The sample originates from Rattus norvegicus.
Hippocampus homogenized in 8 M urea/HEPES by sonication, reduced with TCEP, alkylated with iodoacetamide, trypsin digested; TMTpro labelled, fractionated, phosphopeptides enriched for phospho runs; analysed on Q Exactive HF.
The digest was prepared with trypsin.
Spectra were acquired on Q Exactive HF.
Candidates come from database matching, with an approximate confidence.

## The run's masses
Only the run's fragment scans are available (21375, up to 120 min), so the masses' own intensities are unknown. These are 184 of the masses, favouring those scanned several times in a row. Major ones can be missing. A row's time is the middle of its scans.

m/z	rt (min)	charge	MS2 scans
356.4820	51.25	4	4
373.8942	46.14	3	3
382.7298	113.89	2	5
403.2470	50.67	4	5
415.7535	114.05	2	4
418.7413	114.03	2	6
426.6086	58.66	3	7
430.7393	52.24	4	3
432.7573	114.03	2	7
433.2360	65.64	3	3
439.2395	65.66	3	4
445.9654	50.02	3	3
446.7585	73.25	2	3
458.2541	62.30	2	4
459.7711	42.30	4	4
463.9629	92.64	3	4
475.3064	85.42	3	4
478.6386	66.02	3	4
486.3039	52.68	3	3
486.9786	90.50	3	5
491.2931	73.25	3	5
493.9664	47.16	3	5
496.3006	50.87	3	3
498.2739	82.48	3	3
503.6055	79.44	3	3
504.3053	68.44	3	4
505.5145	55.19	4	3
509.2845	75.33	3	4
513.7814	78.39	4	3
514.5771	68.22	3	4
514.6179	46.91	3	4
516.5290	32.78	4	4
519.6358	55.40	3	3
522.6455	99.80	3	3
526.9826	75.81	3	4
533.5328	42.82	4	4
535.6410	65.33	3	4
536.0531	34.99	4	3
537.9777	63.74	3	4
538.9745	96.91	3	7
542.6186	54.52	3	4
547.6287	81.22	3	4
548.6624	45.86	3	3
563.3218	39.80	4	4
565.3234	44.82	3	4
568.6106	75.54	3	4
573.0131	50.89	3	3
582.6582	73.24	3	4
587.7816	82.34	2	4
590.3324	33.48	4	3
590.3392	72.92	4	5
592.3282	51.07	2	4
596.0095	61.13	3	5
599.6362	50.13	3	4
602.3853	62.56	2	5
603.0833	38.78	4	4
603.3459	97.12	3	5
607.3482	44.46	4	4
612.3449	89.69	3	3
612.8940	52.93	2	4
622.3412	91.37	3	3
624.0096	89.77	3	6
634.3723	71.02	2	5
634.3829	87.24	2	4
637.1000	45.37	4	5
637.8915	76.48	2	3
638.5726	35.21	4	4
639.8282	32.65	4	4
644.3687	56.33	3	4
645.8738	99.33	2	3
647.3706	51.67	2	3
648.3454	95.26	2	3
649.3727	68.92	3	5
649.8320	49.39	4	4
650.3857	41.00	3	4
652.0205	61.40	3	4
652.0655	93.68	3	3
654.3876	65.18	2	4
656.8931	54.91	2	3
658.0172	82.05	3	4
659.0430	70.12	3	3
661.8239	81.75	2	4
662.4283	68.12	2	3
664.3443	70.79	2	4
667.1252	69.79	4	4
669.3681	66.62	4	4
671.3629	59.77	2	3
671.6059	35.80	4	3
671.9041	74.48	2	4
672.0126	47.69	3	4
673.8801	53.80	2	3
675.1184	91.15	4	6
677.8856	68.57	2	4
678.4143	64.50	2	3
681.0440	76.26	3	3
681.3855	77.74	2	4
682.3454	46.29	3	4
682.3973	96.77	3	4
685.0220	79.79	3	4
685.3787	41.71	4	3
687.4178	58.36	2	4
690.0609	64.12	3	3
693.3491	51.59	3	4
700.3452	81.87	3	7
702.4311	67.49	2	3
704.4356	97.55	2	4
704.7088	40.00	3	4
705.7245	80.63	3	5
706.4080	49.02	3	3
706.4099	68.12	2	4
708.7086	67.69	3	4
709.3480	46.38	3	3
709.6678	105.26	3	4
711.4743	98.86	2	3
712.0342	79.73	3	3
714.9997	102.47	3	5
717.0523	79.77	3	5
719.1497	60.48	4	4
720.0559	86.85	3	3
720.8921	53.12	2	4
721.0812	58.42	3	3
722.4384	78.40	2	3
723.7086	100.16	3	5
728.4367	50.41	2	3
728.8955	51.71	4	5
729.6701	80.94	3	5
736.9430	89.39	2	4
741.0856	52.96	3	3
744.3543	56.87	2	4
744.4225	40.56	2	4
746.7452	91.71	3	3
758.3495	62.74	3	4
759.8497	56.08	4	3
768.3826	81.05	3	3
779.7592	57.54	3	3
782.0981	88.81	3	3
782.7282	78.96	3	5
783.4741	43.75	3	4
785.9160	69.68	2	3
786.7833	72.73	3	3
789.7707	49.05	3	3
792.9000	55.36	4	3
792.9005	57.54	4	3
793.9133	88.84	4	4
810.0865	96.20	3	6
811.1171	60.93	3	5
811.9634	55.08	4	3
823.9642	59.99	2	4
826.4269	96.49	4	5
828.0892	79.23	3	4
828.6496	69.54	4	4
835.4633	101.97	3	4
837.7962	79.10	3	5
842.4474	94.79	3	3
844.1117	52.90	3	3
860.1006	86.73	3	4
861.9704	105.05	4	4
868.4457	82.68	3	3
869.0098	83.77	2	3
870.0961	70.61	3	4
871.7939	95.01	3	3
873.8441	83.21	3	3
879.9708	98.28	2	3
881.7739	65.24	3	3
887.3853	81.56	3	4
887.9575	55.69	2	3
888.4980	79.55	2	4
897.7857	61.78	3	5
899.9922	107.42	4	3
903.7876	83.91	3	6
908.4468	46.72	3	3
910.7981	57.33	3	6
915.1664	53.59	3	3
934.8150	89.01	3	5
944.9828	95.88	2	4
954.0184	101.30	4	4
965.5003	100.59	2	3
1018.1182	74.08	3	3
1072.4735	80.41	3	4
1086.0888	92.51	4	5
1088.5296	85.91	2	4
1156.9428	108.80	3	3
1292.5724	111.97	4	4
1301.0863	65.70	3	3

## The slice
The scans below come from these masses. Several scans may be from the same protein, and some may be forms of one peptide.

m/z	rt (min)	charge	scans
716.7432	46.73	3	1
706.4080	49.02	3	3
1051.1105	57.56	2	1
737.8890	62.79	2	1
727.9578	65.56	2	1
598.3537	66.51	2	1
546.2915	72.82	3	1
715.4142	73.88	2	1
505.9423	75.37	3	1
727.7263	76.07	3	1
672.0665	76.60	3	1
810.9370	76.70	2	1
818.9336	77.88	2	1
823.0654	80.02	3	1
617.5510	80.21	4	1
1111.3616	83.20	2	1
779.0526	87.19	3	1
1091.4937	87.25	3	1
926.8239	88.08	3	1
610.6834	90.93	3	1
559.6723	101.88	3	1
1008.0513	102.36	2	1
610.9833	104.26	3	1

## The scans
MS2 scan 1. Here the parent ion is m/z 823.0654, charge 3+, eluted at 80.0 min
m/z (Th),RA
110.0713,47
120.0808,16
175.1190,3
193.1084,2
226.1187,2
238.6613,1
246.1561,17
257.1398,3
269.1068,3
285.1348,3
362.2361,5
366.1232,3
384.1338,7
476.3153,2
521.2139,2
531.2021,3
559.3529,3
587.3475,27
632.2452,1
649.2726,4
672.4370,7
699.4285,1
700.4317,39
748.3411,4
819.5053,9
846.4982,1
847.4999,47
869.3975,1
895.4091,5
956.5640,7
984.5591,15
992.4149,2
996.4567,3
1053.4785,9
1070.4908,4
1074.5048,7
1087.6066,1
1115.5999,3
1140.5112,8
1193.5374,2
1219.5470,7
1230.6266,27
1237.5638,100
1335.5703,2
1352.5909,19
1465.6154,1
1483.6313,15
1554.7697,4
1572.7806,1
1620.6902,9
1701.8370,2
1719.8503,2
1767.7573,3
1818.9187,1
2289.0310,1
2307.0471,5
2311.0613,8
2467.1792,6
Best match: (+304.21)-GPQLFHMDPSGTFVQC(+57.02)DAR
Confidence: 99%
Runners-up: none
From: Proteasome subunit alpha type-5 (Psma5, P34064)
Peaks accounted for:
| m/z | ion |
|---|---|
| 1237.5638 | y11 |
| 847.4999 | b5 |
| 110.0713 | imm(H) |
| 700.4317 | b4 |
| 1230.6266 | b8 |
| 587.3475 | b3 |
| 1352.5909 | y12 |
| 246.1561 | y2 |
| 120.0808 | imm(F) |
| 984.5591 | b6 |
| 1483.6313 | y13 |
| 1620.6902 | y14 |
| 819.5053 | a5 |
| 1053.4785 | y9 |
| 1140.5112 | y10 |
| 1219.5470 | y11-H2O |
| 672.4370 | a4 |
| 384.1338 | HMD internal |
| 956.5640 | a6 |
| 2467.1792 | p |
| 362.2361 | b1 |
| 895.4091 | y7 |
| 649.2726 | y5 |
| 748.3411 | y6 |
| 1554.7697 | b12-H2O |
| 1115.5999 | b7 |
| 996.4567 | y8 |
| 559.3529 | a3 |
| 285.1348 | FH internal |
| 175.1190 | y1 |
| 531.2021 | FHMD internal |
| 257.1398 | FH-CO internal |
| 269.1068 | HM internal |
| 1767.7573 | y15 |
| 1335.5703 | y12-NH3 |
| 521.2139 | y4 |
| 1701.8370 | b13-H2O |
| 1719.8503 | b13 |
| 226.1187 | PQ internal |
| 1818.9187 | b14 |
| 1572.7806 | b12 |
| 1087.6066 | a7 |
| 632.2452 | y5-NH3 |
| 1465.6154 | y13-H2O |

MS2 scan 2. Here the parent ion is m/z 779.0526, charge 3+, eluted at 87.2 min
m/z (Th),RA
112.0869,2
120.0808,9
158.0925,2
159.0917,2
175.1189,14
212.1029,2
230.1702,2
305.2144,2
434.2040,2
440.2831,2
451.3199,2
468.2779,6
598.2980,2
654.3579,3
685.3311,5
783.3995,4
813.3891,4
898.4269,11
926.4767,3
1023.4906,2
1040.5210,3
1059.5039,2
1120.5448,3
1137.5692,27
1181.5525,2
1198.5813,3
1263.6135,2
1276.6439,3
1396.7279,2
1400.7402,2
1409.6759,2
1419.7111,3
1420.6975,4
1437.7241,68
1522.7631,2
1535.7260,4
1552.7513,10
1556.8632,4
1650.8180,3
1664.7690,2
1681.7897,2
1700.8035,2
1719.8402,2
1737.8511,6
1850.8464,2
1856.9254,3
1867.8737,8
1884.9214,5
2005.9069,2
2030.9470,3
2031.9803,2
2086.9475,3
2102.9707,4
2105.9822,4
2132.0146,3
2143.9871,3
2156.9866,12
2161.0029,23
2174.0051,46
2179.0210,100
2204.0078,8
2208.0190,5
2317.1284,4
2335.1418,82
Best match: (+304.21)-YWEDGSRPNLQSFFER
Confidence: 99%
Runners-up: none
From: Ganglioside-induced differentiation-associated protein 1-like 1 (Gdap1l1, B4F774)
Peaks accounted for:
| m/z | ion |
|---|---|
| 2335.1418 | p |
| 1437.7241 | y12 |
| 1137.5692 | y9 |
| 175.1189 | y1 |
| 898.4269 | b4 |
| 1552.7513 | y13 |
| 120.0808 | imm(F) |
| 1867.8737 | y15 |
| 1737.8511 | b12 |
| 468.2779 | b1 |
| 685.3311 | y5 |
| 1884.9214 | b13 |
| 1535.7260 | y13-NH3 |
| 783.3995 | b3 |
| 813.3891 | y6 |
| 1420.6975 | y12-NH3 |
| 1856.9254 | a13 |
| 1650.8180 | b11 |
| 926.4767 | y7 |
| 1198.5813 | b7 |
| 2143.9871 | b15-NH3 |
| 1419.7111 | y12-H2O |
| 1276.6439 | y10-NH3 |
| 654.3579 | b2 |
| 1120.5448 | y9-NH3 |
| 1040.5210 | y8 |
| 1664.7690 | y14-NH3 |
| 1181.5525 | b7-NH3 |
| 159.0917 | imm(W) |
| 434.2040 | y3-NH3 |
| 1850.8464 | y15-NH3 |
| 112.0869 | imm(R-NH3) |
| 305.2144 | intact tag |
| 1681.7897 | y14 |
| 1522.7631 | b10 |
| 158.0925 | y1-NH3 |
| 1719.8402 | b12-H2O |
| 440.2831 | a1 |
| 1409.6759 | b9 |
| 2031.9803 | b14 |
| 1023.4906 | y8-NH3 |
| 212.1029 | PN internal |
| 598.2980 | y4 |

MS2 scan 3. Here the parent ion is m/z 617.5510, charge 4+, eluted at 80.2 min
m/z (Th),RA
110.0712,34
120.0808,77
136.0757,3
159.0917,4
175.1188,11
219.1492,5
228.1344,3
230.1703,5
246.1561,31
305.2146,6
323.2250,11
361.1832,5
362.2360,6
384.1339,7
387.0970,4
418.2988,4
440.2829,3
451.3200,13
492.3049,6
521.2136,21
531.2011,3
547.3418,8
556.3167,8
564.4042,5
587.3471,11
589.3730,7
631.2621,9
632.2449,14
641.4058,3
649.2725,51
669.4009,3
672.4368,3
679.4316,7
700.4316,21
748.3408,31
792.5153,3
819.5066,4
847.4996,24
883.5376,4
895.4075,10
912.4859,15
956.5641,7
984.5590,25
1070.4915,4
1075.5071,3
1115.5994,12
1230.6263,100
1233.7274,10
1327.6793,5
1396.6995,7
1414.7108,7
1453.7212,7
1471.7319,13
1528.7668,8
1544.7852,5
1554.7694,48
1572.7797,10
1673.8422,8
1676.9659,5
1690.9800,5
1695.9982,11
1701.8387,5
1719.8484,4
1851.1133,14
Same neutral mass as scan 1, at another charge and at about the same time. The peaks in common include that scan's b12, b13, y1, y2, y4, y5, y6 and y7.
Best match: (+304.21)-GPQLFHMDPSGTFVQC(+57.02)DAR
Confidence: 99%
Runners-up: none
From: Proteasome subunit alpha type-5 (Psma5, P34064)
Peaks accounted for:
| m/z | ion |
|---|---|
| 1230.6263 | b8 |
| 120.0808 | imm(F) |
| 649.2725 | y5 |
| 1554.7694 | b12-H2O |
| 110.0712 | imm(H) |
| 748.3408 | y6 |
| 246.1561 | y2 |
| 984.5590 | b6 |
| 847.4996 | b5 |
| 700.4316 | b4 |
| 521.2136 | y4 |
| 632.2449 | y5-NH3 |
| 1471.7319 | b11 |
| 1115.5994 | b7 |
| 587.3471 | b3 |
| 175.1188 | y1 |
| 895.4075 | y7 |
| 1572.7797 | b12 |
| 631.2621 | y5-H2O |
| 1414.7108 | b10 |
| 956.5641 | a6 |
| 1396.6995 | b10-H2O |
| 1453.7212 | b11-H2O |
| 384.1339 | HMD internal |
| 305.2146 | intact tag |
| 362.2360 | b1 |
| 361.1832 | y3 |
| 1327.6793 | b9 |
| 1544.7852 | a12 |
| 1701.8387 | b13-H2O |
| 1719.8484 | b13 |
| 819.5066 | a5 |
| 672.4368 | a4 |
| 531.2011 | FHMD internal |
| 228.1344 | VQ internal |

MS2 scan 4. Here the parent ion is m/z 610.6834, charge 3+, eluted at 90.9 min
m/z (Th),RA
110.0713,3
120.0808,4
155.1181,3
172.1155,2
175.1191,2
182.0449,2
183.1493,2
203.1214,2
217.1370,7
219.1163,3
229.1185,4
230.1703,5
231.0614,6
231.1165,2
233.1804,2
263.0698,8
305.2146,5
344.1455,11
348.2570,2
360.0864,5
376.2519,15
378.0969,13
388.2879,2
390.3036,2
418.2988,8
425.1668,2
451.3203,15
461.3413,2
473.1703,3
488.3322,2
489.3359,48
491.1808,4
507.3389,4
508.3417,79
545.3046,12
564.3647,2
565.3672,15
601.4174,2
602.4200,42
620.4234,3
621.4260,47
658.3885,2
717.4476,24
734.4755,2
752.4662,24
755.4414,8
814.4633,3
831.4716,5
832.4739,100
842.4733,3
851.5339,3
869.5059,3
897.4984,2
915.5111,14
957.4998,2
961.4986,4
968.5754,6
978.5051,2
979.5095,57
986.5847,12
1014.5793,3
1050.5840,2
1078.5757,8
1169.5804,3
Best match: (+304.21)-AILDDM(+15.99)VMLGK(+304.21)
Confidence: 99%
Runners-up: none
From: Long-chain-fatty-acid--CoA ligase 6 (Acsl6, P33124)
Peaks accounted for:
| m/z | ion |
|---|---|
| 832.4739 | b5 |
| 508.3417 | y2 |
| 979.5095 | b6 |
| 489.3359 | b2 |
| 621.4260 | y3 |
| 602.4200 | b3 |
| 717.4476 | b4 |
| 752.4662 | y4 |
| 451.3203 | y1 |
| 376.2519 | b1 |
| 915.5111 | b6-CH4SO |
| 378.0969 | DDM(+15.99) internal |
| 344.1455 | LDD internal |
| 1078.5757 | b7 |
| 263.0698 | DM(+15.99) internal |
| 231.0614 | DD internal |
| 305.2146 | intact tag |
| 491.1808 | LDDM(+15.99) internal |
| 961.4986 | b6-H2O |
| 229.1185 | LD internal |
| 851.5339 | y5 |
| 1014.5793 | b7-CH4SO |
| 814.4633 | b5-H2O |
| 1050.5840 | a7 |
| 461.3413 | a2 |
| 203.1214 | VM-CO internal |
| 348.2570 | a1 |
| 231.1165 | VM internal |
Probable co-eluting peptide: (+304.21)-LFPPDDSPLPVSSR, charge 3, m/z 611.00; its peaks: y1 175.1191, y5 545.3046, b2 565.3672, y6 658.3885, y7 755.4414, y8 842.4733, y9 957.4998, y11 1169.5804

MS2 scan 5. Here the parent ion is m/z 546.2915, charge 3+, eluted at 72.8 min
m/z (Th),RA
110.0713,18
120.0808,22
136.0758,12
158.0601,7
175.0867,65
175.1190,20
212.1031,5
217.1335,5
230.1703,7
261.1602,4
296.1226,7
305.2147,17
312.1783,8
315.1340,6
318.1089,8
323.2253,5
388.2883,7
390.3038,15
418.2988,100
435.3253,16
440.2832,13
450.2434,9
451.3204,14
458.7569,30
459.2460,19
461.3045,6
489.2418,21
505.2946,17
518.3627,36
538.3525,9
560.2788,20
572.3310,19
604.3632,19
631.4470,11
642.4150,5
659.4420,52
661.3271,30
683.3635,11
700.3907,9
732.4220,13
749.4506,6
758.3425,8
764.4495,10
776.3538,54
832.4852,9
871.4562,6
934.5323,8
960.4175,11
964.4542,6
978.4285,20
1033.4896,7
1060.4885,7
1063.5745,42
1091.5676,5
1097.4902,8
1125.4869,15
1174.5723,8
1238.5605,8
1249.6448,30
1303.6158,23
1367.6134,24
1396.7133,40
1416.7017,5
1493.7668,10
Best match: (+304.21)-LQIW(+15.99)DTAGQER
Confidence: 70%
Runners-up: (+304.21)-LQLW(+15.99)DTAGQER, probability 15%; something unlisted, probability 15%
The I/L forms fit the peaks equally well.
From: Ras-related protein Rab-1B (Rab1b, P10536) (or a close relative)
Peaks accounted for, assuming the first:
| m/z | ion |
|---|---|
| 418.2988 | b1 |
| 776.3538 | y7 |
| 659.4420 | b3 |
| 518.3627 | a2 |
| 661.3271 | y6 |
| 489.2418 | y4 |
| 175.1190 | y1 |
| 560.2788 | y5 |
| 978.4285 | y8 |
| 305.2147 | intact tag |
| 390.3038 | a1 |
| 960.4175 | y8-H2O |
| 631.4470 | a3 |
| 758.3425 | y7-H2O |
| 642.4150 | b3-NH3 |

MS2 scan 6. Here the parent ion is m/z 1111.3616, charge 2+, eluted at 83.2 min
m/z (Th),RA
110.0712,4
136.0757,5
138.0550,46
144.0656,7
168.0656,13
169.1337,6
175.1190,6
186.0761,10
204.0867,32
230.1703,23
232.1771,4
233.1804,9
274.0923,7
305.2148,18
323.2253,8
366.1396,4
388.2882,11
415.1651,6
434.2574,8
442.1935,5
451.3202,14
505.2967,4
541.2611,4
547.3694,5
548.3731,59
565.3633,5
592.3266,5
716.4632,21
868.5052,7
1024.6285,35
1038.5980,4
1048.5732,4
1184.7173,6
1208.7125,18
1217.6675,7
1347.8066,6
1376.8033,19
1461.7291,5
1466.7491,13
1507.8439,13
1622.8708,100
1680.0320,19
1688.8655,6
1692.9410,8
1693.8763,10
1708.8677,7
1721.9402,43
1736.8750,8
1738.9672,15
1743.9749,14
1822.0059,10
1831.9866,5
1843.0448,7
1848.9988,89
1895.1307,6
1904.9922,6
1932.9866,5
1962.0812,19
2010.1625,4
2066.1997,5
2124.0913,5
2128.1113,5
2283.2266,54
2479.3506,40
Best match: unknown

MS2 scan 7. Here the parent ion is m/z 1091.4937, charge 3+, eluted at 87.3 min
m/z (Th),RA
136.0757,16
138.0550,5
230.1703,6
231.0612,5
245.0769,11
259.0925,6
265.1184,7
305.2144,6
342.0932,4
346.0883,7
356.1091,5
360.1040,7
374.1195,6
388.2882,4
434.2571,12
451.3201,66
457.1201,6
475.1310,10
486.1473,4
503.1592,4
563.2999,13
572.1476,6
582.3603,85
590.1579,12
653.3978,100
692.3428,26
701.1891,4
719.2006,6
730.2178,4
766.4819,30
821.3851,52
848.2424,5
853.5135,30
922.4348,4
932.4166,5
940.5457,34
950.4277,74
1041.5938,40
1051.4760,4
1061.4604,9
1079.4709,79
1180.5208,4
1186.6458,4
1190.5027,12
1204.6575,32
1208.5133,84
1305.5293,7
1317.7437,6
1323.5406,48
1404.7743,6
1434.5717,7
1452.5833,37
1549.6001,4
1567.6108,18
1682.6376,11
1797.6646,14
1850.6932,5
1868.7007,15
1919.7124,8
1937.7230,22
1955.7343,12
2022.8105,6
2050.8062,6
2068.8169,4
Best match: (+304.21)-EEEEEEEDEDDDASLYTSSLAMK(+304.21)
Confidence: 99%
Runners-up: none
From: Phosphatase and actin regulator 1 (Phactr1, P62024)
Peaks accounted for:
| m/z | ion |
|---|---|
| 653.3978 | y3 |
| 582.3603 | y2 |
| 1208.5133 | b7 |
| 1079.4709 | b6 |
| 950.4277 | b5 |
| 451.3201 | y1 |
| 821.3851 | b4 |
| 1323.5406 | b8 |
| 1041.5938 | y7 |
| 1452.5833 | b9 |
| 940.5457 | y6 |
| 1204.6575 | y8 |
| 766.4819 | y4 |
| 853.5135 | y5 |
| 692.3428 | b3 |
| 1937.7230 | b14-H2O |
| 1567.6108 | b10 |
| 136.0757 | imm(Y) |
| 1868.7007 | b13 |
| 1797.6646 | b12 |
| 563.2999 | b2 |
| 1955.7343 | b14 |
| 1190.5027 | b7-H2O |
| 434.2571 | b1 |
| 245.0769 | ED internal |
| 1682.6376 | b11 |
| 475.1310 | DEDD internal |
| 1061.4604 | b6-H2O |
| 265.1184 | YT internal |
| 1305.5293 | b8-H2O |
| 1434.5717 | b9-H2O |
| 346.0883 | DDD internal |
| 360.1040 | DED internal |
| 1317.7437 | y9 |
| 259.0925 | EE internal |
| 1404.7743 | y10 |
| 2050.8062 | b15-H2O |
| 305.2144 | intact tag |
| 374.1195 | EED internal |
| 356.1091 | EED-H2O internal |
| 1850.6932 | b13-H2O |
| 932.4166 | b5-H2O |
| 231.0612 | DD internal |
| 1180.5208 | a7 |
| 1186.6458 | y8-H2O |
| 2068.8169 | b15 |
| 342.0932 | DED-H2O internal |
| 922.4348 | a5 |
| 503.1592 | EEED internal |
| 1051.4760 | a6 |
| 1549.6001 | b10-H2O |

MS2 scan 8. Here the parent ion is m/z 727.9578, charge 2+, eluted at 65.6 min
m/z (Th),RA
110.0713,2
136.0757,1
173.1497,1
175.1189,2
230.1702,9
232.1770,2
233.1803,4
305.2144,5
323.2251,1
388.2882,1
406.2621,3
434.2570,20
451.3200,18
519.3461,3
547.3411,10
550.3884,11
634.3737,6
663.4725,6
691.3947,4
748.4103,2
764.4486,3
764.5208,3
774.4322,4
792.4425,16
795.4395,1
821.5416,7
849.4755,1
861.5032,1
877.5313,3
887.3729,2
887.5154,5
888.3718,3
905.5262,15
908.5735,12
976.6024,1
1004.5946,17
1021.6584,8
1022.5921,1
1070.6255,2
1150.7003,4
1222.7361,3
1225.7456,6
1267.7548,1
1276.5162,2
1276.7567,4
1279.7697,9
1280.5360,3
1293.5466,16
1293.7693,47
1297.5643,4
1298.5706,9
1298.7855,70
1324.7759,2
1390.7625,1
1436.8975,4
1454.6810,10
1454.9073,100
Best match: (+304.21)-EISGTIVK(+304.21)
Confidence: 99%
Runners-up: none
From: NACHT and WD repeat domain containing 2 (Nwd2, A0A0G2JZT1)
Peaks accounted for:
| m/z | ion |
|---|---|
| 1454.9073 | p |
| 434.2570 | b1 |
| 451.3200 | y1 |
| 1004.5946 | b7 |
| 792.4425 | b5 |
| 905.5262 | b6 |
| 908.5735 | y6 |
| 550.3884 | y2 |
| 547.3411 | b2 |
| 1021.6584 | y7 |
| 821.5416 | y5 |
| 634.3737 | b3 |
| 663.4725 | y3 |
| 887.5154 | b6-H2O |
| 305.2144 | intact tag |
| 691.3947 | b4 |
| 774.4322 | b5-H2O |
| 764.4486 | a5 |
| 764.5208 | y4 |
| 406.2621 | a1 |
| 877.5313 | a6 |
| 519.3461 | a2 |
| 976.6024 | a7 |

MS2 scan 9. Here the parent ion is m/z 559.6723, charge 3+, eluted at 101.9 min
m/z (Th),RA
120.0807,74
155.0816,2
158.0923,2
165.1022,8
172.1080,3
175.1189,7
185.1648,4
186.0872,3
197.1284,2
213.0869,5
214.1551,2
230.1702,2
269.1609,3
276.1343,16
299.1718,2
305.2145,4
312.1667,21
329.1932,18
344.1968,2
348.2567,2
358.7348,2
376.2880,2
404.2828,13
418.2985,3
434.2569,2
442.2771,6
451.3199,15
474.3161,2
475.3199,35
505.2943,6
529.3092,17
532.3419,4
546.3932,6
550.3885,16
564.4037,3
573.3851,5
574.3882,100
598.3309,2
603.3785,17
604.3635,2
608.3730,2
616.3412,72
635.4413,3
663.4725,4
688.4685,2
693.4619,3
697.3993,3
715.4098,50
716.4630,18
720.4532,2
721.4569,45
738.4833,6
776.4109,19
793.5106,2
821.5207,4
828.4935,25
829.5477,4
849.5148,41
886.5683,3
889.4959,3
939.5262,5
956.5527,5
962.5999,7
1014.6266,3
Best match: (+304.21)-VAVFQLVSSLPGR
Confidence: 99%
Runners-up: none
From: Tectonin beta-propeller repeat containing 2 (Tecpr2, A0ABK0LI88)
Peaks accounted for:
| m/z | ion |
|---|---|
| 574.3882 | b3 |
| 120.0807 | imm(F) |
| 616.3412 | y6 |
| 715.4098 | y7 |
| 721.4569 | b4 |
| 849.5148 | b5 |
| 475.3199 | b2 |
| 828.4935 | y8 |
| 312.1667 | y3-NH3 |
| 329.1932 | y3 |
| 529.3092 | y5 |
| 276.1343 | FQ internal |
| 404.2828 | b1 |
| 165.1022 | y3++ |
| 175.1189 | y1 |
| 962.5999 | b6 |
| 442.2771 | y4 |
| 546.3932 | a3 |
| 956.5527 | y9 |
| 939.5262 | y9-NH3 |
| 821.5207 | a5 |
| 305.2145 | intact tag |
| 693.4619 | a4 |
| 697.3993 | y7-H2O |
| 376.2880 | a1 |
| 598.3309 | y6-H2O |
| 158.0923 | y1-NH3 |
| 155.0816 | PG internal |

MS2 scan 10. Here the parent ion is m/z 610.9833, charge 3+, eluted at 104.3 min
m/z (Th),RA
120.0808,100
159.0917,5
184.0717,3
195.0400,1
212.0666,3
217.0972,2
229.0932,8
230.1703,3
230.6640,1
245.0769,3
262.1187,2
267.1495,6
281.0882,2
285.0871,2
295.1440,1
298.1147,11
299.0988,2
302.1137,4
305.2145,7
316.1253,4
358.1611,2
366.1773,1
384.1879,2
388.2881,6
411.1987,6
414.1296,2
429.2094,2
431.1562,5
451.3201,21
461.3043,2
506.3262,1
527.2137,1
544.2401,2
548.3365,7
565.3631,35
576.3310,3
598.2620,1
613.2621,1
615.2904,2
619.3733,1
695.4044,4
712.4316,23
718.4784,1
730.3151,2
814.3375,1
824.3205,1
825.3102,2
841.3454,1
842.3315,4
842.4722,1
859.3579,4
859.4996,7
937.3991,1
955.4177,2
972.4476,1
Best match: NNSIWDELFFNK(+304.21)
Confidence: 99%
Runners-up: none
From: Long-chain-fatty-acid--CoA ligase 6 (Acsl6, P33124)
Peaks accounted for:
| m/z | ion |
|---|---|
| 120.0808 | imm(F) |
| 565.3631 | y2 |
| 712.4316 | y3 |
| 451.3201 | y1 |
| 298.1147 | b3-H2O |
| 229.0932 | b2 |
| 548.3365 | y2-NH3 |
| 305.2145 | intact tag |
| 859.4996 | y4 |
| 267.1495 | FF-CO internal |
| 411.1987 | b4-H2O |
| 431.1562 | WDE internal |
| 159.0917 | imm(W) |
| 316.1253 | b3 |
| 859.3579 | b7 |
| 302.1137 | WD internal |
| 695.4044 | y3-NH3 |
| 842.3315 | b7-NH3 |
| 212.0666 | b2-NH3 |
| 245.0769 | DE internal |
| 262.1187 | FN internal |
| 358.1611 | DEL internal |
| 955.4177 | b8-NH3 |
| 544.2401 | IWDE internal |
| 429.2094 | b4 |
| 730.3151 | b6 |
| 615.2904 | b5 |
| 299.0988 | b3-NH3 |
| 841.3454 | b7-H2O |
| 842.4722 | y4-NH3 |
| 972.4476 | b8 |
| 295.1440 | FF internal |
| 598.2620 | b5-NH3 |

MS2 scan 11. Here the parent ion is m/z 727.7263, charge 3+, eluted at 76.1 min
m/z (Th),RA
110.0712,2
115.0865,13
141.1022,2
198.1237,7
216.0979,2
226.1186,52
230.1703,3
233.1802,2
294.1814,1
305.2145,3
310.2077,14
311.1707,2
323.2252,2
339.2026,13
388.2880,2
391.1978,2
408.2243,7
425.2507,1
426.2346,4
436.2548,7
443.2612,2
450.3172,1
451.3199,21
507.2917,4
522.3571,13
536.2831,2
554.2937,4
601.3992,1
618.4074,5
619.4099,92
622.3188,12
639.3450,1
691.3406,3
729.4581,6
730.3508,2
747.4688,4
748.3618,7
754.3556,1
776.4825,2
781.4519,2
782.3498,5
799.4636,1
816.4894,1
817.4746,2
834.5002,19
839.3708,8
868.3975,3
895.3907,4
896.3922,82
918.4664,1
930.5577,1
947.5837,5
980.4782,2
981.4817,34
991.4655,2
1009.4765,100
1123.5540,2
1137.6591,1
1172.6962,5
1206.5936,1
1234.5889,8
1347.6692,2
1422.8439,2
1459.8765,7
Best match: (+304.21)-MADC(+57.02)GGLPQISQPAK(+304.21)
Confidence: 99%
Runners-up: none
From: Protein NDRG1 (Ndrg1, Q6JE36)
Peaks accounted for:
| m/z | ion |
|---|---|
| 1009.4765 | b7 |
| 619.4099 | y3 |
| 896.3922 | b6 |
| 226.1186 | PQ internal |
| 981.4817 | a7 |
| 451.3199 | y1 |
| 834.5002 | y5 |
| 310.2077 | y3++ |
| 522.3571 | y2 |
| 339.2026 | LPQ internal |
| 622.3188 | b3 |
| 1234.5889 | b9 |
| 839.3708 | b5 |
| 436.2548 | b1 |
| 198.1237 | PQ-CO internal |
| 729.4581 | y4-H2O |
| 1172.6962 | y8 |
| 947.5837 | y6 |
| 782.3498 | b4 |
| 507.2917 | b2 |
| 426.2346 | PQIS internal |
| 554.2937 | PQISQ internal |
| 747.4688 | y4 |
| 868.3975 | a6 |
| 305.2145 | intact tag |
| 817.4746 | y5-NH3 |
| 216.0979 | SQ internal |
| 1347.6692 | b10 |
| 991.4655 | b7-H2O |
| 601.3992 | y3-H2O |
| 754.3556 | a4 |
| 1206.5936 | a9 |
| 816.4894 | y5-H2O |
| 930.5577 | y6-NH3 |

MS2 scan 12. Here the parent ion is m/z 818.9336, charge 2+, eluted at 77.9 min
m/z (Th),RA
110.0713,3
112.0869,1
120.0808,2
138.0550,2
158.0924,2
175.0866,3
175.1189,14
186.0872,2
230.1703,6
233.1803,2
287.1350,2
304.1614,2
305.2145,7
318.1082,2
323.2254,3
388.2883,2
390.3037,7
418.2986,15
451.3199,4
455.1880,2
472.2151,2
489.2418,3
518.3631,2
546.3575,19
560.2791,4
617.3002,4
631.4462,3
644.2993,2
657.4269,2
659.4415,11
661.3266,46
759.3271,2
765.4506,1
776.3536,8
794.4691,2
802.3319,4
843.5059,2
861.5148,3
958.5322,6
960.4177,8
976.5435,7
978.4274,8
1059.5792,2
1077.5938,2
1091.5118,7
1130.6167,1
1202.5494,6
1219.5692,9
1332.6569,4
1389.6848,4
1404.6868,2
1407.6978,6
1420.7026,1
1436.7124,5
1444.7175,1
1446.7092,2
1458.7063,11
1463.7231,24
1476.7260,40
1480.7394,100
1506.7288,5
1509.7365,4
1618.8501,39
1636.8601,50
Best match: (+304.21)-LQIW(+15.99)DTAGQER
Confidence: 70%
Runners-up: (+304.21)-LQLW(+15.99)DTAGQER, probability 15%; something unlisted, probability 15%
The I/L forms fit the peaks equally well.
From: Ras-related protein Rab-1B (Rab1b, P10536) (or a close relative)
Peaks accounted for, assuming the first:
| m/z | ion |
|---|---|
| 1636.8601 | p |
| 661.3266 | y6 |
| 546.3575 | b2 |
| 418.2986 | b1 |
| 175.1189 | y1 |
| 659.4415 | b3 |
| 1219.5692 | y10 |
| 960.4177 | y8-H2O |
| 978.4274 | y8 |
| 776.3536 | y7 |
| 976.5435 | b5 |
| 305.2145 | intact tag |
| 1091.5118 | y9 |
| 390.3037 | a1 |
| 1202.5494 | y10-NH3 |
| 958.5322 | b5-H2O |
| 560.2791 | y5 |
| 489.2418 | y4 |
| 861.5148 | b4 |
| 631.4462 | a3 |
| 287.1350 | y2-NH3 |
| 472.2151 | y4-NH3 |
| 759.3271 | y7-NH3 |
| 158.0924 | y1-NH3 |
| 843.5059 | b4-H2O |
| 644.2993 | y6-NH3 |
| 1077.5938 | b6 |
| 1059.5792 | b6-H2O |
| 304.1614 | y2 |
| 518.3631 | a2 |
| 1130.6167 | b7-H2O |
| 112.0869 | imm(R-NH3) |

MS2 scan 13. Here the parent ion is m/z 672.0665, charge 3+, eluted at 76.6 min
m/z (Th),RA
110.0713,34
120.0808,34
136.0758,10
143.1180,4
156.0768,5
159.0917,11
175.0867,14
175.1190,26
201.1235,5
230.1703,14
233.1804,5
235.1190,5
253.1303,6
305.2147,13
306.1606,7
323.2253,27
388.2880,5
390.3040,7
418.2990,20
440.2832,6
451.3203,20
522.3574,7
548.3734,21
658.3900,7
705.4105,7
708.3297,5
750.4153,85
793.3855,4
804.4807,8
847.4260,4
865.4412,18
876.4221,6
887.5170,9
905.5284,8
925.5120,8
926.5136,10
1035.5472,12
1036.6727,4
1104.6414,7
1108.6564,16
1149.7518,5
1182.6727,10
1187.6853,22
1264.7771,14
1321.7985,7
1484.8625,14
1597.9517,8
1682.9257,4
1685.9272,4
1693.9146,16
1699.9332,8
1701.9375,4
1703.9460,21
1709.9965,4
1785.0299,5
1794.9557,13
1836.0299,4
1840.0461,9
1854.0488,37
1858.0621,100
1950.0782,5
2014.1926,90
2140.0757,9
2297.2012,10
Best match: (+304.21)-LK(+304.21)EGLN(+0.98)GYLIER
Confidence: 99%
Runners-up: none
From: NACHT and WD repeat domain containing 2 (Nwd2, A0A0G2JZT1)
Peaks accounted for:
| m/z | ion |
|---|---|
| 2014.1926 | p |
| 750.4153 | y6 |
| 175.1190 | y1 |
| 418.2990 | b1 |
| 865.4412 | y7 |
| 1264.7771 | b6 |
| 1484.8625 | b8 |
| 305.2147 | intact tag |
| 1035.5472 | y9 |
| 136.0758 | imm(Y) |
| 1597.9517 | b9 |
| 390.3040 | a1 |
| 1321.7985 | b7 |
| 1149.7518 | b5 |
| 1036.6727 | b4 |
| 847.4260 | y7-H2O |

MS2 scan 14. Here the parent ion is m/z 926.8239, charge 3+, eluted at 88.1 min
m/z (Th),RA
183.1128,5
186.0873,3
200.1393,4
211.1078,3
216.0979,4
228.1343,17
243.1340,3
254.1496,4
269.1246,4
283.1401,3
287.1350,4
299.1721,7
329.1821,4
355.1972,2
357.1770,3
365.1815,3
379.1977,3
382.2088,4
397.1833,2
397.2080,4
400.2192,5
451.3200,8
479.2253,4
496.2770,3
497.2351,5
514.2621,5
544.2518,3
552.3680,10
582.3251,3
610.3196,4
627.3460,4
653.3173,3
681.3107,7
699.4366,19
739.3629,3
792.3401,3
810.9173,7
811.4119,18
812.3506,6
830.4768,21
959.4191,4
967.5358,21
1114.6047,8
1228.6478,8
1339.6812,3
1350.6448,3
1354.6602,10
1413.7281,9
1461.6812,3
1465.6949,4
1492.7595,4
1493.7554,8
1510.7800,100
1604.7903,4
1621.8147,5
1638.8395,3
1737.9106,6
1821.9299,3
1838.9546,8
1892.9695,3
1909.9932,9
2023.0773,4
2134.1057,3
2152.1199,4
Best match: LNATNIELATVQPGQNFHMFTK(+304.21)
Confidence: 99%
Runners-up: none
From: Proteasome subunit alpha type-5 (Psma5, P34064)
Peaks accounted for:
| m/z | ion |
|---|---|
| 1510.7800 | y10 |
| 830.4768 | y4 |
| 967.5358 | y5 |
| 699.4366 | y3 |
| 811.4119 | y11-NH3++ |
| 228.1343 | b2 |
| 552.3680 | y2 |
| 1413.7281 | y9 |
| 1909.9932 | y14 |
| 1228.6478 | y7 |
| 1838.9546 | y13 |
| 1114.6047 | y6 |
| 1493.7554 | y10-NH3 |
| 451.3200 | y1 |
| 810.9173 | y11-H2O++ |
| 299.1721 | b3 |
| 681.3107 | PGQNFH internal |
| 1737.9106 | y12 |
| 1621.8147 | y11-NH3 |
| 497.2351 | b5-NH3 |
| 514.2621 | b5 |
| 400.2192 | b4 |
| 382.2088 | b4-H2O |
| 269.1246 | NAT-H2O internal |
| 2023.0773 | y15 |
| 200.1393 | a2 |
| 2152.1199 | y16 |
| 216.0979 | TN internal |
| 610.3196 | b6-NH3 |
| 627.3460 | b6 |
| 329.1821 | TNI internal |
| 1492.7595 | y10-H2O |
| 287.1350 | NAT internal |
| 739.3629 | b7-NH3 |
| 1638.8395 | y11 |
| 544.2518 | PGQNF internal |
| 357.1770 | NIE internal |
| 283.1401 | QPG internal |
| 1892.9695 | y14-NH3 |
| 1339.6812 | y8-NH3 |
| 243.1340 | IE internal |
| 2134.1057 | y16-H2O |
| 186.0873 | NA internal |
| 1821.9299 | y13-NH3 |
| 211.1078 | b2-NH3 |
| 397.1833 | PGQN internal |

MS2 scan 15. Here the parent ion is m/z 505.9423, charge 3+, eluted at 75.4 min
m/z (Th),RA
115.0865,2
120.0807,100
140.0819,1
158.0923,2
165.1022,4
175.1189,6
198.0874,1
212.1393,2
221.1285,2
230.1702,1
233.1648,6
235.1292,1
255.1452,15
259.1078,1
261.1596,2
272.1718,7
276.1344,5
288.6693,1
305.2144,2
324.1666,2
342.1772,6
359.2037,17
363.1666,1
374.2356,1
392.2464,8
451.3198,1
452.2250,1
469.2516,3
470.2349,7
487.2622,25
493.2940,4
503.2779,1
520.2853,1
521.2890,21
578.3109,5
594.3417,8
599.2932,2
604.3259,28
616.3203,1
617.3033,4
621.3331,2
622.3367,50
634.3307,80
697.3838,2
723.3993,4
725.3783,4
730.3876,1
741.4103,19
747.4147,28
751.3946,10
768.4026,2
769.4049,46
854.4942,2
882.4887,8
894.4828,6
Best match: (+304.21)-SETFIFQSPR
Confidence: 99%
Runners-up: none
From: AP complex subunit sigma (Ap3s1, B2RZ62)
Peaks accounted for:
| m/z | ion |
|---|---|
| 120.0807 | imm(F) |
| 634.3307 | y5 |
| 622.3367 | b3 |
| 769.4049 | b4 |
| 747.4147 | y6 |
| 604.3259 | b3-H2O |
| 487.2622 | y4 |
| 521.2890 | b2 |
| 741.4103 | a4 |
| 359.2037 | y3 |
| 255.1452 | y2-NH3 |
| 751.3946 | b4-H2O |
| 882.4887 | b5 |
| 392.2464 | b1 |
| 594.3417 | a3 |
| 272.1718 | y2 |
| 470.2349 | y4-NH3 |
| 175.1189 | y1 |
| 894.4828 | y7 |
| 342.1772 | y3-NH3 |
| 233.1648 | FI-CO internal |
| 276.1344 | FQ internal |
| 617.3033 | y5-NH3 |
| 493.2940 | a2 |
| 469.2516 | y4-H2O |
| 305.2144 | intact tag |
| 854.4942 | a5 |
| 158.0923 | y1-NH3 |
| 261.1596 | FI internal |
| 616.3203 | y5-H2O |
| 363.1666 | FQS internal |
| 235.1292 | y4-H2O++ |
| 503.2779 | b2-H2O |
| 730.3876 | y6-NH3 |

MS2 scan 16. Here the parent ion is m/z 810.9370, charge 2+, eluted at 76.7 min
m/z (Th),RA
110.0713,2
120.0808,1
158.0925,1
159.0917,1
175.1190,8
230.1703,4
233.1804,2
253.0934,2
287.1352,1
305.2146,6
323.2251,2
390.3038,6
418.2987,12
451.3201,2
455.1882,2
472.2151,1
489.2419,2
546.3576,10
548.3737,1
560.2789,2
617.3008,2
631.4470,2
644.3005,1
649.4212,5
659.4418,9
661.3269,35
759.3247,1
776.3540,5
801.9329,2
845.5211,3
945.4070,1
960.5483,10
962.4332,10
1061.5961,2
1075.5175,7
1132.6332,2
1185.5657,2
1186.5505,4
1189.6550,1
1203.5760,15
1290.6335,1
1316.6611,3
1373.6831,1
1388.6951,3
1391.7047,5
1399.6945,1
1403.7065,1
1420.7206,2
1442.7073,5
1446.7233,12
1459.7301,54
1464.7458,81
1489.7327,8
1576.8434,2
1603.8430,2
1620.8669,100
Best match: (+304.21)-LQIWDTAGQER
Confidence: 40%
Runners-up: (+304.21)-LQLWDTAGQER, probability 25%; (+304.21)-IQIWDTAGQER, probability 25%
The I/L forms fit the peaks equally well.
From: Ras-related protein Rab-1B (Rab1b, P10536) (or a close relative)
Peaks accounted for, assuming the first:
| m/z | ion |
|---|---|
| 1620.8669 | p |
| 661.3269 | y6 |
| 1203.5760 | y10 |
| 418.2987 | b1 |
| 546.3576 | b2 |
| 960.5483 | b5 |
| 962.4332 | y8 |
| 659.4418 | b3 |
| 175.1190 | y1 |
| 1075.5175 | y9 |
| 390.3038 | a1 |
| 305.2146 | intact tag |
| 776.3540 | y7 |
| 1186.5505 | y10-NH3 |
| 845.5211 | b4 |
| 560.2789 | y5 |
| 801.9329 | p-H2O++ |
| 1185.5657 | y10-H2O |
| 1132.6332 | b7 |
| 631.4470 | a3 |
| 489.2419 | y4 |
| 1061.5961 | b6 |
| 1189.6550 | b8 |
| 159.0917 | imm(W) |
| 644.3005 | y6-NH3 |
| 472.2151 | y4-NH3 |
| 287.1352 | y2-NH3 |
| 945.4070 | y8-NH3 |
| 759.3247 | y7-NH3 |
| 158.0925 | y1-NH3 |

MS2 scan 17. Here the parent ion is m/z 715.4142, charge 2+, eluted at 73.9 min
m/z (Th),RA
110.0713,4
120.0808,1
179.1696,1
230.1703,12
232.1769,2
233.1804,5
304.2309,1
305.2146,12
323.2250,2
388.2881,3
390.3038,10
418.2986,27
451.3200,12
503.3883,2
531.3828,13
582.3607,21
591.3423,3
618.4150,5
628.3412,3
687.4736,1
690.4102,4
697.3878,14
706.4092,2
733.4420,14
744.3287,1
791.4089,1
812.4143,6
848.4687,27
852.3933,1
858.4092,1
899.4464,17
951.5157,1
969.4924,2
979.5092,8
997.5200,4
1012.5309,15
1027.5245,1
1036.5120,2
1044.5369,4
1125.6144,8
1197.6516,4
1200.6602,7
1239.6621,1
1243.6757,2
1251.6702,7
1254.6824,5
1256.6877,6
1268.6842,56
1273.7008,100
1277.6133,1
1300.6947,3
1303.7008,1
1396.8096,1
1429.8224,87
Best match: (+304.21)-LLSDDMK(+304.21)
Confidence: 99%
Runners-up: none
From: Long-chain-fatty-acid--CoA ligase 6 (Acsl6, P33124)
Peaks accounted for:
| m/z | ion |
|---|---|
| 1429.8224 | p |
| 418.2986 | b1 |
| 848.4687 | b5 |
| 582.3607 | y2 |
| 899.4464 | y5 |
| 1012.5309 | y6 |
| 697.3878 | y3 |
| 733.4420 | b4 |
| 531.3828 | b2 |
| 305.2146 | intact tag |
| 451.3200 | y1 |
| 390.3038 | a1 |
| 979.5092 | b6 |
| 812.4143 | y4 |
| 618.4150 | b3 |
| 706.4092 | p-H2O++ |
| 503.3883 | a2 |
| 951.5157 | a6 |

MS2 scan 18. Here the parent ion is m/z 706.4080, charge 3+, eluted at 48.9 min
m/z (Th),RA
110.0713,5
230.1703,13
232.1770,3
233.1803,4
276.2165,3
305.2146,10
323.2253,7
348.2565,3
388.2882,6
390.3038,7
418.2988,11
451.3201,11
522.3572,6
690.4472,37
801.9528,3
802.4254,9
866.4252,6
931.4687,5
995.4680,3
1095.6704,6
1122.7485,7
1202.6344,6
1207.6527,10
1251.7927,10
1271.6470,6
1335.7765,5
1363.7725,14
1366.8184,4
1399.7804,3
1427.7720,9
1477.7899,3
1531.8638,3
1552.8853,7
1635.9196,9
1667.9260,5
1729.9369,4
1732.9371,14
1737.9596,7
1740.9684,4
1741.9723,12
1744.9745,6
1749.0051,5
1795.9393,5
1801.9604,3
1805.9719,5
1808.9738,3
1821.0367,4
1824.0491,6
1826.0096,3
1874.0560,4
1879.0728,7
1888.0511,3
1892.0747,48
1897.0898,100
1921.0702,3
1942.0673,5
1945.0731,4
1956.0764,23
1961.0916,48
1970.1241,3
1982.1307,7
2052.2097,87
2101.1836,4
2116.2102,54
Best match: (+304.21)-LM(+15.99)GEDEK(+304.21)PAAK(+304.21)
Confidence: 99%
Runners-up: none
From: Prefoldin subunit 2 (Pfdn2, B0BN18)
Peaks accounted for:
| m/z | ion |
|---|---|
| 690.4472 | y4 |
| 1363.7725 | b7-CH4SO |
| 451.3201 | y1 |
| 418.2988 | b1 |
| 305.2146 | intact tag |
| 1251.7927 | y6 |
| 1427.7720 | b7 |
| 802.4254 | b5-CH4SO |
| 1635.9196 | y10-CH4SO |
| 1552.8853 | y9 |
| 1122.7485 | y5 |
| 390.3038 | a1 |
| 522.3572 | y2 |
| 866.4252 | b5 |
| 931.4687 | b6-CH4SO |
| 1366.8184 | y7 |
| 995.4680 | b6 |
| 1531.8638 | b9-CH4SO |
| 1399.7804 | a7 |

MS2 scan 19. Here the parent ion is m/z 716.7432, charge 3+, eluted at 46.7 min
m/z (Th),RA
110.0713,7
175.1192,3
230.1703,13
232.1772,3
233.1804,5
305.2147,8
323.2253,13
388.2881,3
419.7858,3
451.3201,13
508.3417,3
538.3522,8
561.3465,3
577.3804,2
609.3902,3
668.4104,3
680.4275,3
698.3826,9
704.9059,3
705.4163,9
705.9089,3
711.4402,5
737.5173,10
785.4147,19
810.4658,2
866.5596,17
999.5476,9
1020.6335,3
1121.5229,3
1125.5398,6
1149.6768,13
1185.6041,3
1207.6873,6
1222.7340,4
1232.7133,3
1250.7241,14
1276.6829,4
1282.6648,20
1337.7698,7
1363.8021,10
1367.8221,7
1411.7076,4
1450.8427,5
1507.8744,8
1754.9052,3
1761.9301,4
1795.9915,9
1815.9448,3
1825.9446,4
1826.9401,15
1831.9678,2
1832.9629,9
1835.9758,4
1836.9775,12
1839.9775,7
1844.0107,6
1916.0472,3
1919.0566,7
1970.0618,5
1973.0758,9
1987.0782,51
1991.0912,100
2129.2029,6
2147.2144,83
Best match: (+304.21)-K(+304.21)EPGETLSC(+57.02)SK(+304.21)
Confidence: 99%
Runners-up: none
From: Mastermind-like transcriptional coactivator 2 (Maml2, F1M3B2)
Peaks accounted for:
| m/z | ion |
|---|---|
| 1282.6648 | y9 |
| 785.4147 | y4 |
| 866.5596 | b2 |
| 1250.7241 | b6 |
| 1149.6768 | b5 |
| 451.3201 | y1 |
| 1363.8021 | b7 |
| 737.5173 | b1 |
| 698.3826 | y3 |
| 999.5476 | y6 |
| 538.3522 | y2 |
| 305.2147 | intact tag |
| 1450.8427 | b8 |
| 1411.7076 | y10 |
| 1222.7340 | a6 |
| 1185.6041 | y8 |
| 1232.7133 | b6-H2O |
| 1020.6335 | b4 |

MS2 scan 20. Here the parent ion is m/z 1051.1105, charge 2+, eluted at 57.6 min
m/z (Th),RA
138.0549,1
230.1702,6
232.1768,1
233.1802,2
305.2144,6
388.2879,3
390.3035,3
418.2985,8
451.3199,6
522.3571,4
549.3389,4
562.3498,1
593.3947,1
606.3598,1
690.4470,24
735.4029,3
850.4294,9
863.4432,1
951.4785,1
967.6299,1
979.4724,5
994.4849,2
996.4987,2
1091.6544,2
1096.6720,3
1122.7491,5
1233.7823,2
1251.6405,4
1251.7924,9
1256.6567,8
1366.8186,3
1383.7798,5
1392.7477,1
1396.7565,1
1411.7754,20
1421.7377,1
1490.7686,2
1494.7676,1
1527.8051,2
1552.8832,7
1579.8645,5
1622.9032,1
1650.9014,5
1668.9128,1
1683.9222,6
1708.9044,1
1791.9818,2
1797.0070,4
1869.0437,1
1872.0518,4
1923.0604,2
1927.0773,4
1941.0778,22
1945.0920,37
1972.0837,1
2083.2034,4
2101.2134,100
Against scan 18, this peptide measures about 16.00 Da lighter. Recurring here: scan 18's b1, y1, y2, y4, y5, y6, y7 and y9. Shifted by that mass: scan 18's b5 to 850.4294, b6 to 979.4724, b7 to 1411.7754.
Best match: (+304.21)-LMGEDEK(+304.21)PAAK(+304.21)
Confidence: 99%
Runners-up: none
From: Prefoldin subunit 2 (Pfdn2, B0BN18)
Peaks accounted for:
| m/z | ion |
|---|---|
| 2101.2134 | p |
| 690.4470 | y4 |
| 1411.7754 | b7 |
| 850.4294 | b5 |
| 1251.7924 | y6 |
| 418.2985 | b1 |
| 1552.8832 | y9 |
| 451.3199 | y1 |
| 1683.9222 | y10 |
| 305.2144 | intact tag |
| 1650.9014 | b10 |
| 979.4724 | b6 |
| 1579.8645 | b9 |
| 1383.7798 | a7 |
| 1122.7491 | y5 |
| 549.3389 | b2 |
| 522.3571 | y2 |
| 1366.8186 | y7 |
| 390.3035 | a1 |
| 735.4029 | b4 |
| 1233.7823 | y6-H2O |
| 606.3598 | b3 |
| 1622.9032 | a10 |
| 593.3947 | y3 |
| 951.4785 | a6 |

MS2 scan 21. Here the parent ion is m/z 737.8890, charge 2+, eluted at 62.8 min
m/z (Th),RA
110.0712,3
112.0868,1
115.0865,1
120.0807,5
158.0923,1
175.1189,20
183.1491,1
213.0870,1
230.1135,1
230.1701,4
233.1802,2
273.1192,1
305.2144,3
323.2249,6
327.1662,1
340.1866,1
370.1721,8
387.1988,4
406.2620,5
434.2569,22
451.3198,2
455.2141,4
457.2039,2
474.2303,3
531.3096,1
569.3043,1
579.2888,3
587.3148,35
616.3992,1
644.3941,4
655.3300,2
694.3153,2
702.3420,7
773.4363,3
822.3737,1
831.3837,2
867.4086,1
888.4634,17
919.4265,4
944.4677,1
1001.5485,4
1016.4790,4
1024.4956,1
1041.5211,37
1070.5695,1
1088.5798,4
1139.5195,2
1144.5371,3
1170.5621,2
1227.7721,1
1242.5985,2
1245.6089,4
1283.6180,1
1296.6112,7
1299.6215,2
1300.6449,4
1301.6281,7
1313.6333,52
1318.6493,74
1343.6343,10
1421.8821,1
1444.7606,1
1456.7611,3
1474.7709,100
Best match: (+304.21)-EPIEDLSPDR
Confidence: 99%
Runners-up: none
From: Endoplasmic reticulum transmembrane helix translocase (Atp13a1, A6KAB6)
Peaks accounted for:
| m/z | ion |
|---|---|
| 1474.7709 | p |
| 1041.5211 | y9 |
| 587.3148 | y5 |
| 434.2569 | b1 |
| 175.1189 | y1 |
| 888.4634 | b5 |
| 370.1721 | y3-NH3 |
| 702.3420 | y6 |
| 406.2620 | a1 |
| 1088.5798 | b7 |
| 455.2141 | PIED internal |
| 387.1988 | y3 |
| 644.3941 | b3 |
| 1001.5485 | b6 |
| 305.2144 | intact tag |
| 773.4363 | b4 |
| 474.2303 | y4 |
| 655.3300 | PIEDLS internal |
| 831.3837 | y7 |
| 457.2039 | y4-NH3 |
| 158.0923 | y1-NH3 |
| 273.1192 | y2-NH3 |
| 340.1866 | PIE internal |
| 531.3096 | b2 |
| 112.0868 | imm(R-NH3) |
| 1024.4956 | y9-NH3 |
| 944.4677 | y8 |
| 1070.5695 | b7-H2O |
| 616.3992 | a3 |
| 569.3043 | y5-H2O |

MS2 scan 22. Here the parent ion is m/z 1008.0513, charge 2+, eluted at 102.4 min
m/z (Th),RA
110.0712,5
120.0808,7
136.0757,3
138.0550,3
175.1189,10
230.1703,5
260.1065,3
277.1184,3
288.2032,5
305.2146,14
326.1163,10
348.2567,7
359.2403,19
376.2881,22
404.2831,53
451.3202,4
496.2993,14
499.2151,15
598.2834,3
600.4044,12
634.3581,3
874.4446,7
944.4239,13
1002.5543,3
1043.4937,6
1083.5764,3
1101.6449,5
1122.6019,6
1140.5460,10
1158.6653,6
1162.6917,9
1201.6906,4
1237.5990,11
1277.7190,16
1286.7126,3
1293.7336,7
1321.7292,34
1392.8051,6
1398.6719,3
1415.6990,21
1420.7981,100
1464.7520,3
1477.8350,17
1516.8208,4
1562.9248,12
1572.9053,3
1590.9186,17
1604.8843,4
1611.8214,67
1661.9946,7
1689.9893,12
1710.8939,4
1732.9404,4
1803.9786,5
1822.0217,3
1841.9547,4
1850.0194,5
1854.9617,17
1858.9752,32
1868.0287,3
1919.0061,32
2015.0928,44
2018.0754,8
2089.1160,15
Best match: (+304.21)-VPVPPRPDDLSIVC(+57.02)F
Confidence: 99%
Runners-up: none
From: Long-chain-fatty-acid--CoA ligase 6 (Acsl6, P33124)
Peaks accounted for:
| m/z | ion |
|---|---|
| 1611.8214 | y14 |
| 404.2831 | b1 |
| 2015.0928 | p |
| 376.2881 | a1 |
| 1415.6990 | y12 |
| 1590.9186 | b12 |
| 1477.8350 | b11 |
| 1277.7190 | b9 |
| 305.2146 | intact tag |
| 1689.9893 | b13 |
| 600.4044 | b3 |
| 1562.9248 | a12 |
| 326.1163 | y2 |
| 1162.6917 | b8 |
| 120.0808 | imm(F) |
| 1661.9946 | a13 |
| 1850.0194 | b14 |
| 1822.0217 | a14 |
| 1572.9053 | b12-H2O |
| 1398.6719 | y12-NH3 |

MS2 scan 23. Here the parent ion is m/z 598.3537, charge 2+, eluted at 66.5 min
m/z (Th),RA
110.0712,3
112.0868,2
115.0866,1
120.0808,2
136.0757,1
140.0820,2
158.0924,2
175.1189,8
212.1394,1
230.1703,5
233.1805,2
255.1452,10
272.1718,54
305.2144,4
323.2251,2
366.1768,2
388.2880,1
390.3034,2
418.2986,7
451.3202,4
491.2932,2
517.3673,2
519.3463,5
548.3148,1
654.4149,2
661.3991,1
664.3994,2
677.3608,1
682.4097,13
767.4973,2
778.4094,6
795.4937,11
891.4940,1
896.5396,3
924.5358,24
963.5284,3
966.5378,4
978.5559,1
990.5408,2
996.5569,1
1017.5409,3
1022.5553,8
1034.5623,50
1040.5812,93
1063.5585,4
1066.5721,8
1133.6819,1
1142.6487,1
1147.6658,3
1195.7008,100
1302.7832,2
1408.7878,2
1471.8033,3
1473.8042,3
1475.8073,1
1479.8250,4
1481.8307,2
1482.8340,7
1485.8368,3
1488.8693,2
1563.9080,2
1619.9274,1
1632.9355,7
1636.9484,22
Best match: (+304.21)-LTYIEPR
Confidence: 99%
Runners-up: none
From: Leucine-rich repeat transmembrane neuronal protein 1 (Lrrtm1, D4A6D8)
Peaks accounted for:
| m/z | ion |
|---|---|
| 1195.7008 | p |
| 272.1718 | y2 |
| 924.5358 | b5 |
| 682.4097 | b3 |
| 795.4937 | b4 |
| 255.1452 | y2-NH3 |
| 175.1189 | y1 |
| 418.2986 | b1 |
| 778.4094 | y6 |
| 519.3463 | b2 |
| 305.2144 | intact tag |
| 896.5396 | a5 |
| 664.3994 | b3-H2O |
| 390.3034 | a1 |
| 654.4149 | a3 |
| 767.4973 | a4 |
| 112.0868 | imm(R-NH3) |
| 158.0924 | y1-NH3 |
| 136.0757 | imm(Y) |
| 677.3608 | y5 |

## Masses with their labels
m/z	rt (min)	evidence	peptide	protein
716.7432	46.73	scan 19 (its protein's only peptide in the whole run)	(+304.21)-K(+304.21)EPGETLSC(+57.02)SK(+304.21)	Maml2 (rests on one peptide)
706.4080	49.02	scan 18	(+304.21)-LM(+15.99)GEDEK(+304.21)PAAK(+304.21)	Pfdn2
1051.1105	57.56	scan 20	(+304.21)-LMGEDEK(+304.21)PAAK(+304.21)	Pfdn2
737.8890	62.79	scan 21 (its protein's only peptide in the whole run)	(+304.21)-EPIEDLSPDR	Atp13a1 (rests on one peptide)
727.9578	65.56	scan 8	(+304.21)-EISGTIVK(+304.21)	Nwd2
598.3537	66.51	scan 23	(+304.21)-LTYIEPR	Lrrtm1
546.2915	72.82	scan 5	(+304.21)-LQIW(+15.99)DTAGQER (I or L uncertain)	Rab1b (or a close relative)
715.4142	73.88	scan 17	(+304.21)-LLSDDMK(+304.21)	Acsl6
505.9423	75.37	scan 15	(+304.21)-SETFIFQSPR	Ap3s1
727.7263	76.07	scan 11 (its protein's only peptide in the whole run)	(+304.21)-MADC(+57.02)GGLPQISQPAK(+304.21)	Ndrg1 (rests on one peptide)
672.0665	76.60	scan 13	(+304.21)-LK(+304.21)EGLN(+0.98)GYLIER	Nwd2
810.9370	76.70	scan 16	(+304.21)-LQIWDTAGQER (I or L uncertain)	Rab1b (or a close relative)
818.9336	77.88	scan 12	(+304.21)-LQIW(+15.99)DTAGQER (I or L uncertain)	Rab1b (or a close relative)
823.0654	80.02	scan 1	(+304.21)-GPQLFHMDPSGTFVQC(+57.02)DAR	Psma5
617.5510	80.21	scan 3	(+304.21)-GPQLFHMDPSGTFVQC(+57.02)DAR	Psma5
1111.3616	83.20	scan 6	unknown	-
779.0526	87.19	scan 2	(+304.21)-YWEDGSRPNLQSFFER	Gdap1l1
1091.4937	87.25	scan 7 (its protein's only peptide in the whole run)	(+304.21)-EEEEEEEDEDDDASLYTSSLAMK(+304.21)	Phactr1 (rests on one peptide)
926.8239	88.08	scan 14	LNATNIELATVQPGQNFHMFTK(+304.21)	Psma5
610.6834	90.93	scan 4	(+304.21)-AILDDM(+15.99)VMLGK(+304.21)	Acsl6
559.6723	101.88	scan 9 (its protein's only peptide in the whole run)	(+304.21)-VAVFQLVSSLPGR	Tecpr2 (rests on one peptide)
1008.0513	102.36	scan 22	(+304.21)-VPVPPRPDDLSIVC(+57.02)F	Acsl6
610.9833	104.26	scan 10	NNSIWDELFFNK(+304.21)	Acsl6

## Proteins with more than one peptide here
- Scans 1, 3 and 14: 2 peptides of Proteasome subunit alpha type-5 (Psma5, P34064). These scans cover residues 150-168 and 210-231 of its 241 residues.
- Scans 4, 10, 17 and 22: 4 peptides of Long-chain-fatty-acid--CoA ligase 6 (Acsl6, P33124). These scans cover residues 261-275, 350-356, 408-419 and 633-643 of its 697 residues.
- Scans 8 and 13: 2 peptides of NACHT and WD repeat domain containing 2 (Nwd2, A0A0G2JZT1). These scans cover residues 723-734 and 1284-1291 of its 1754 residues.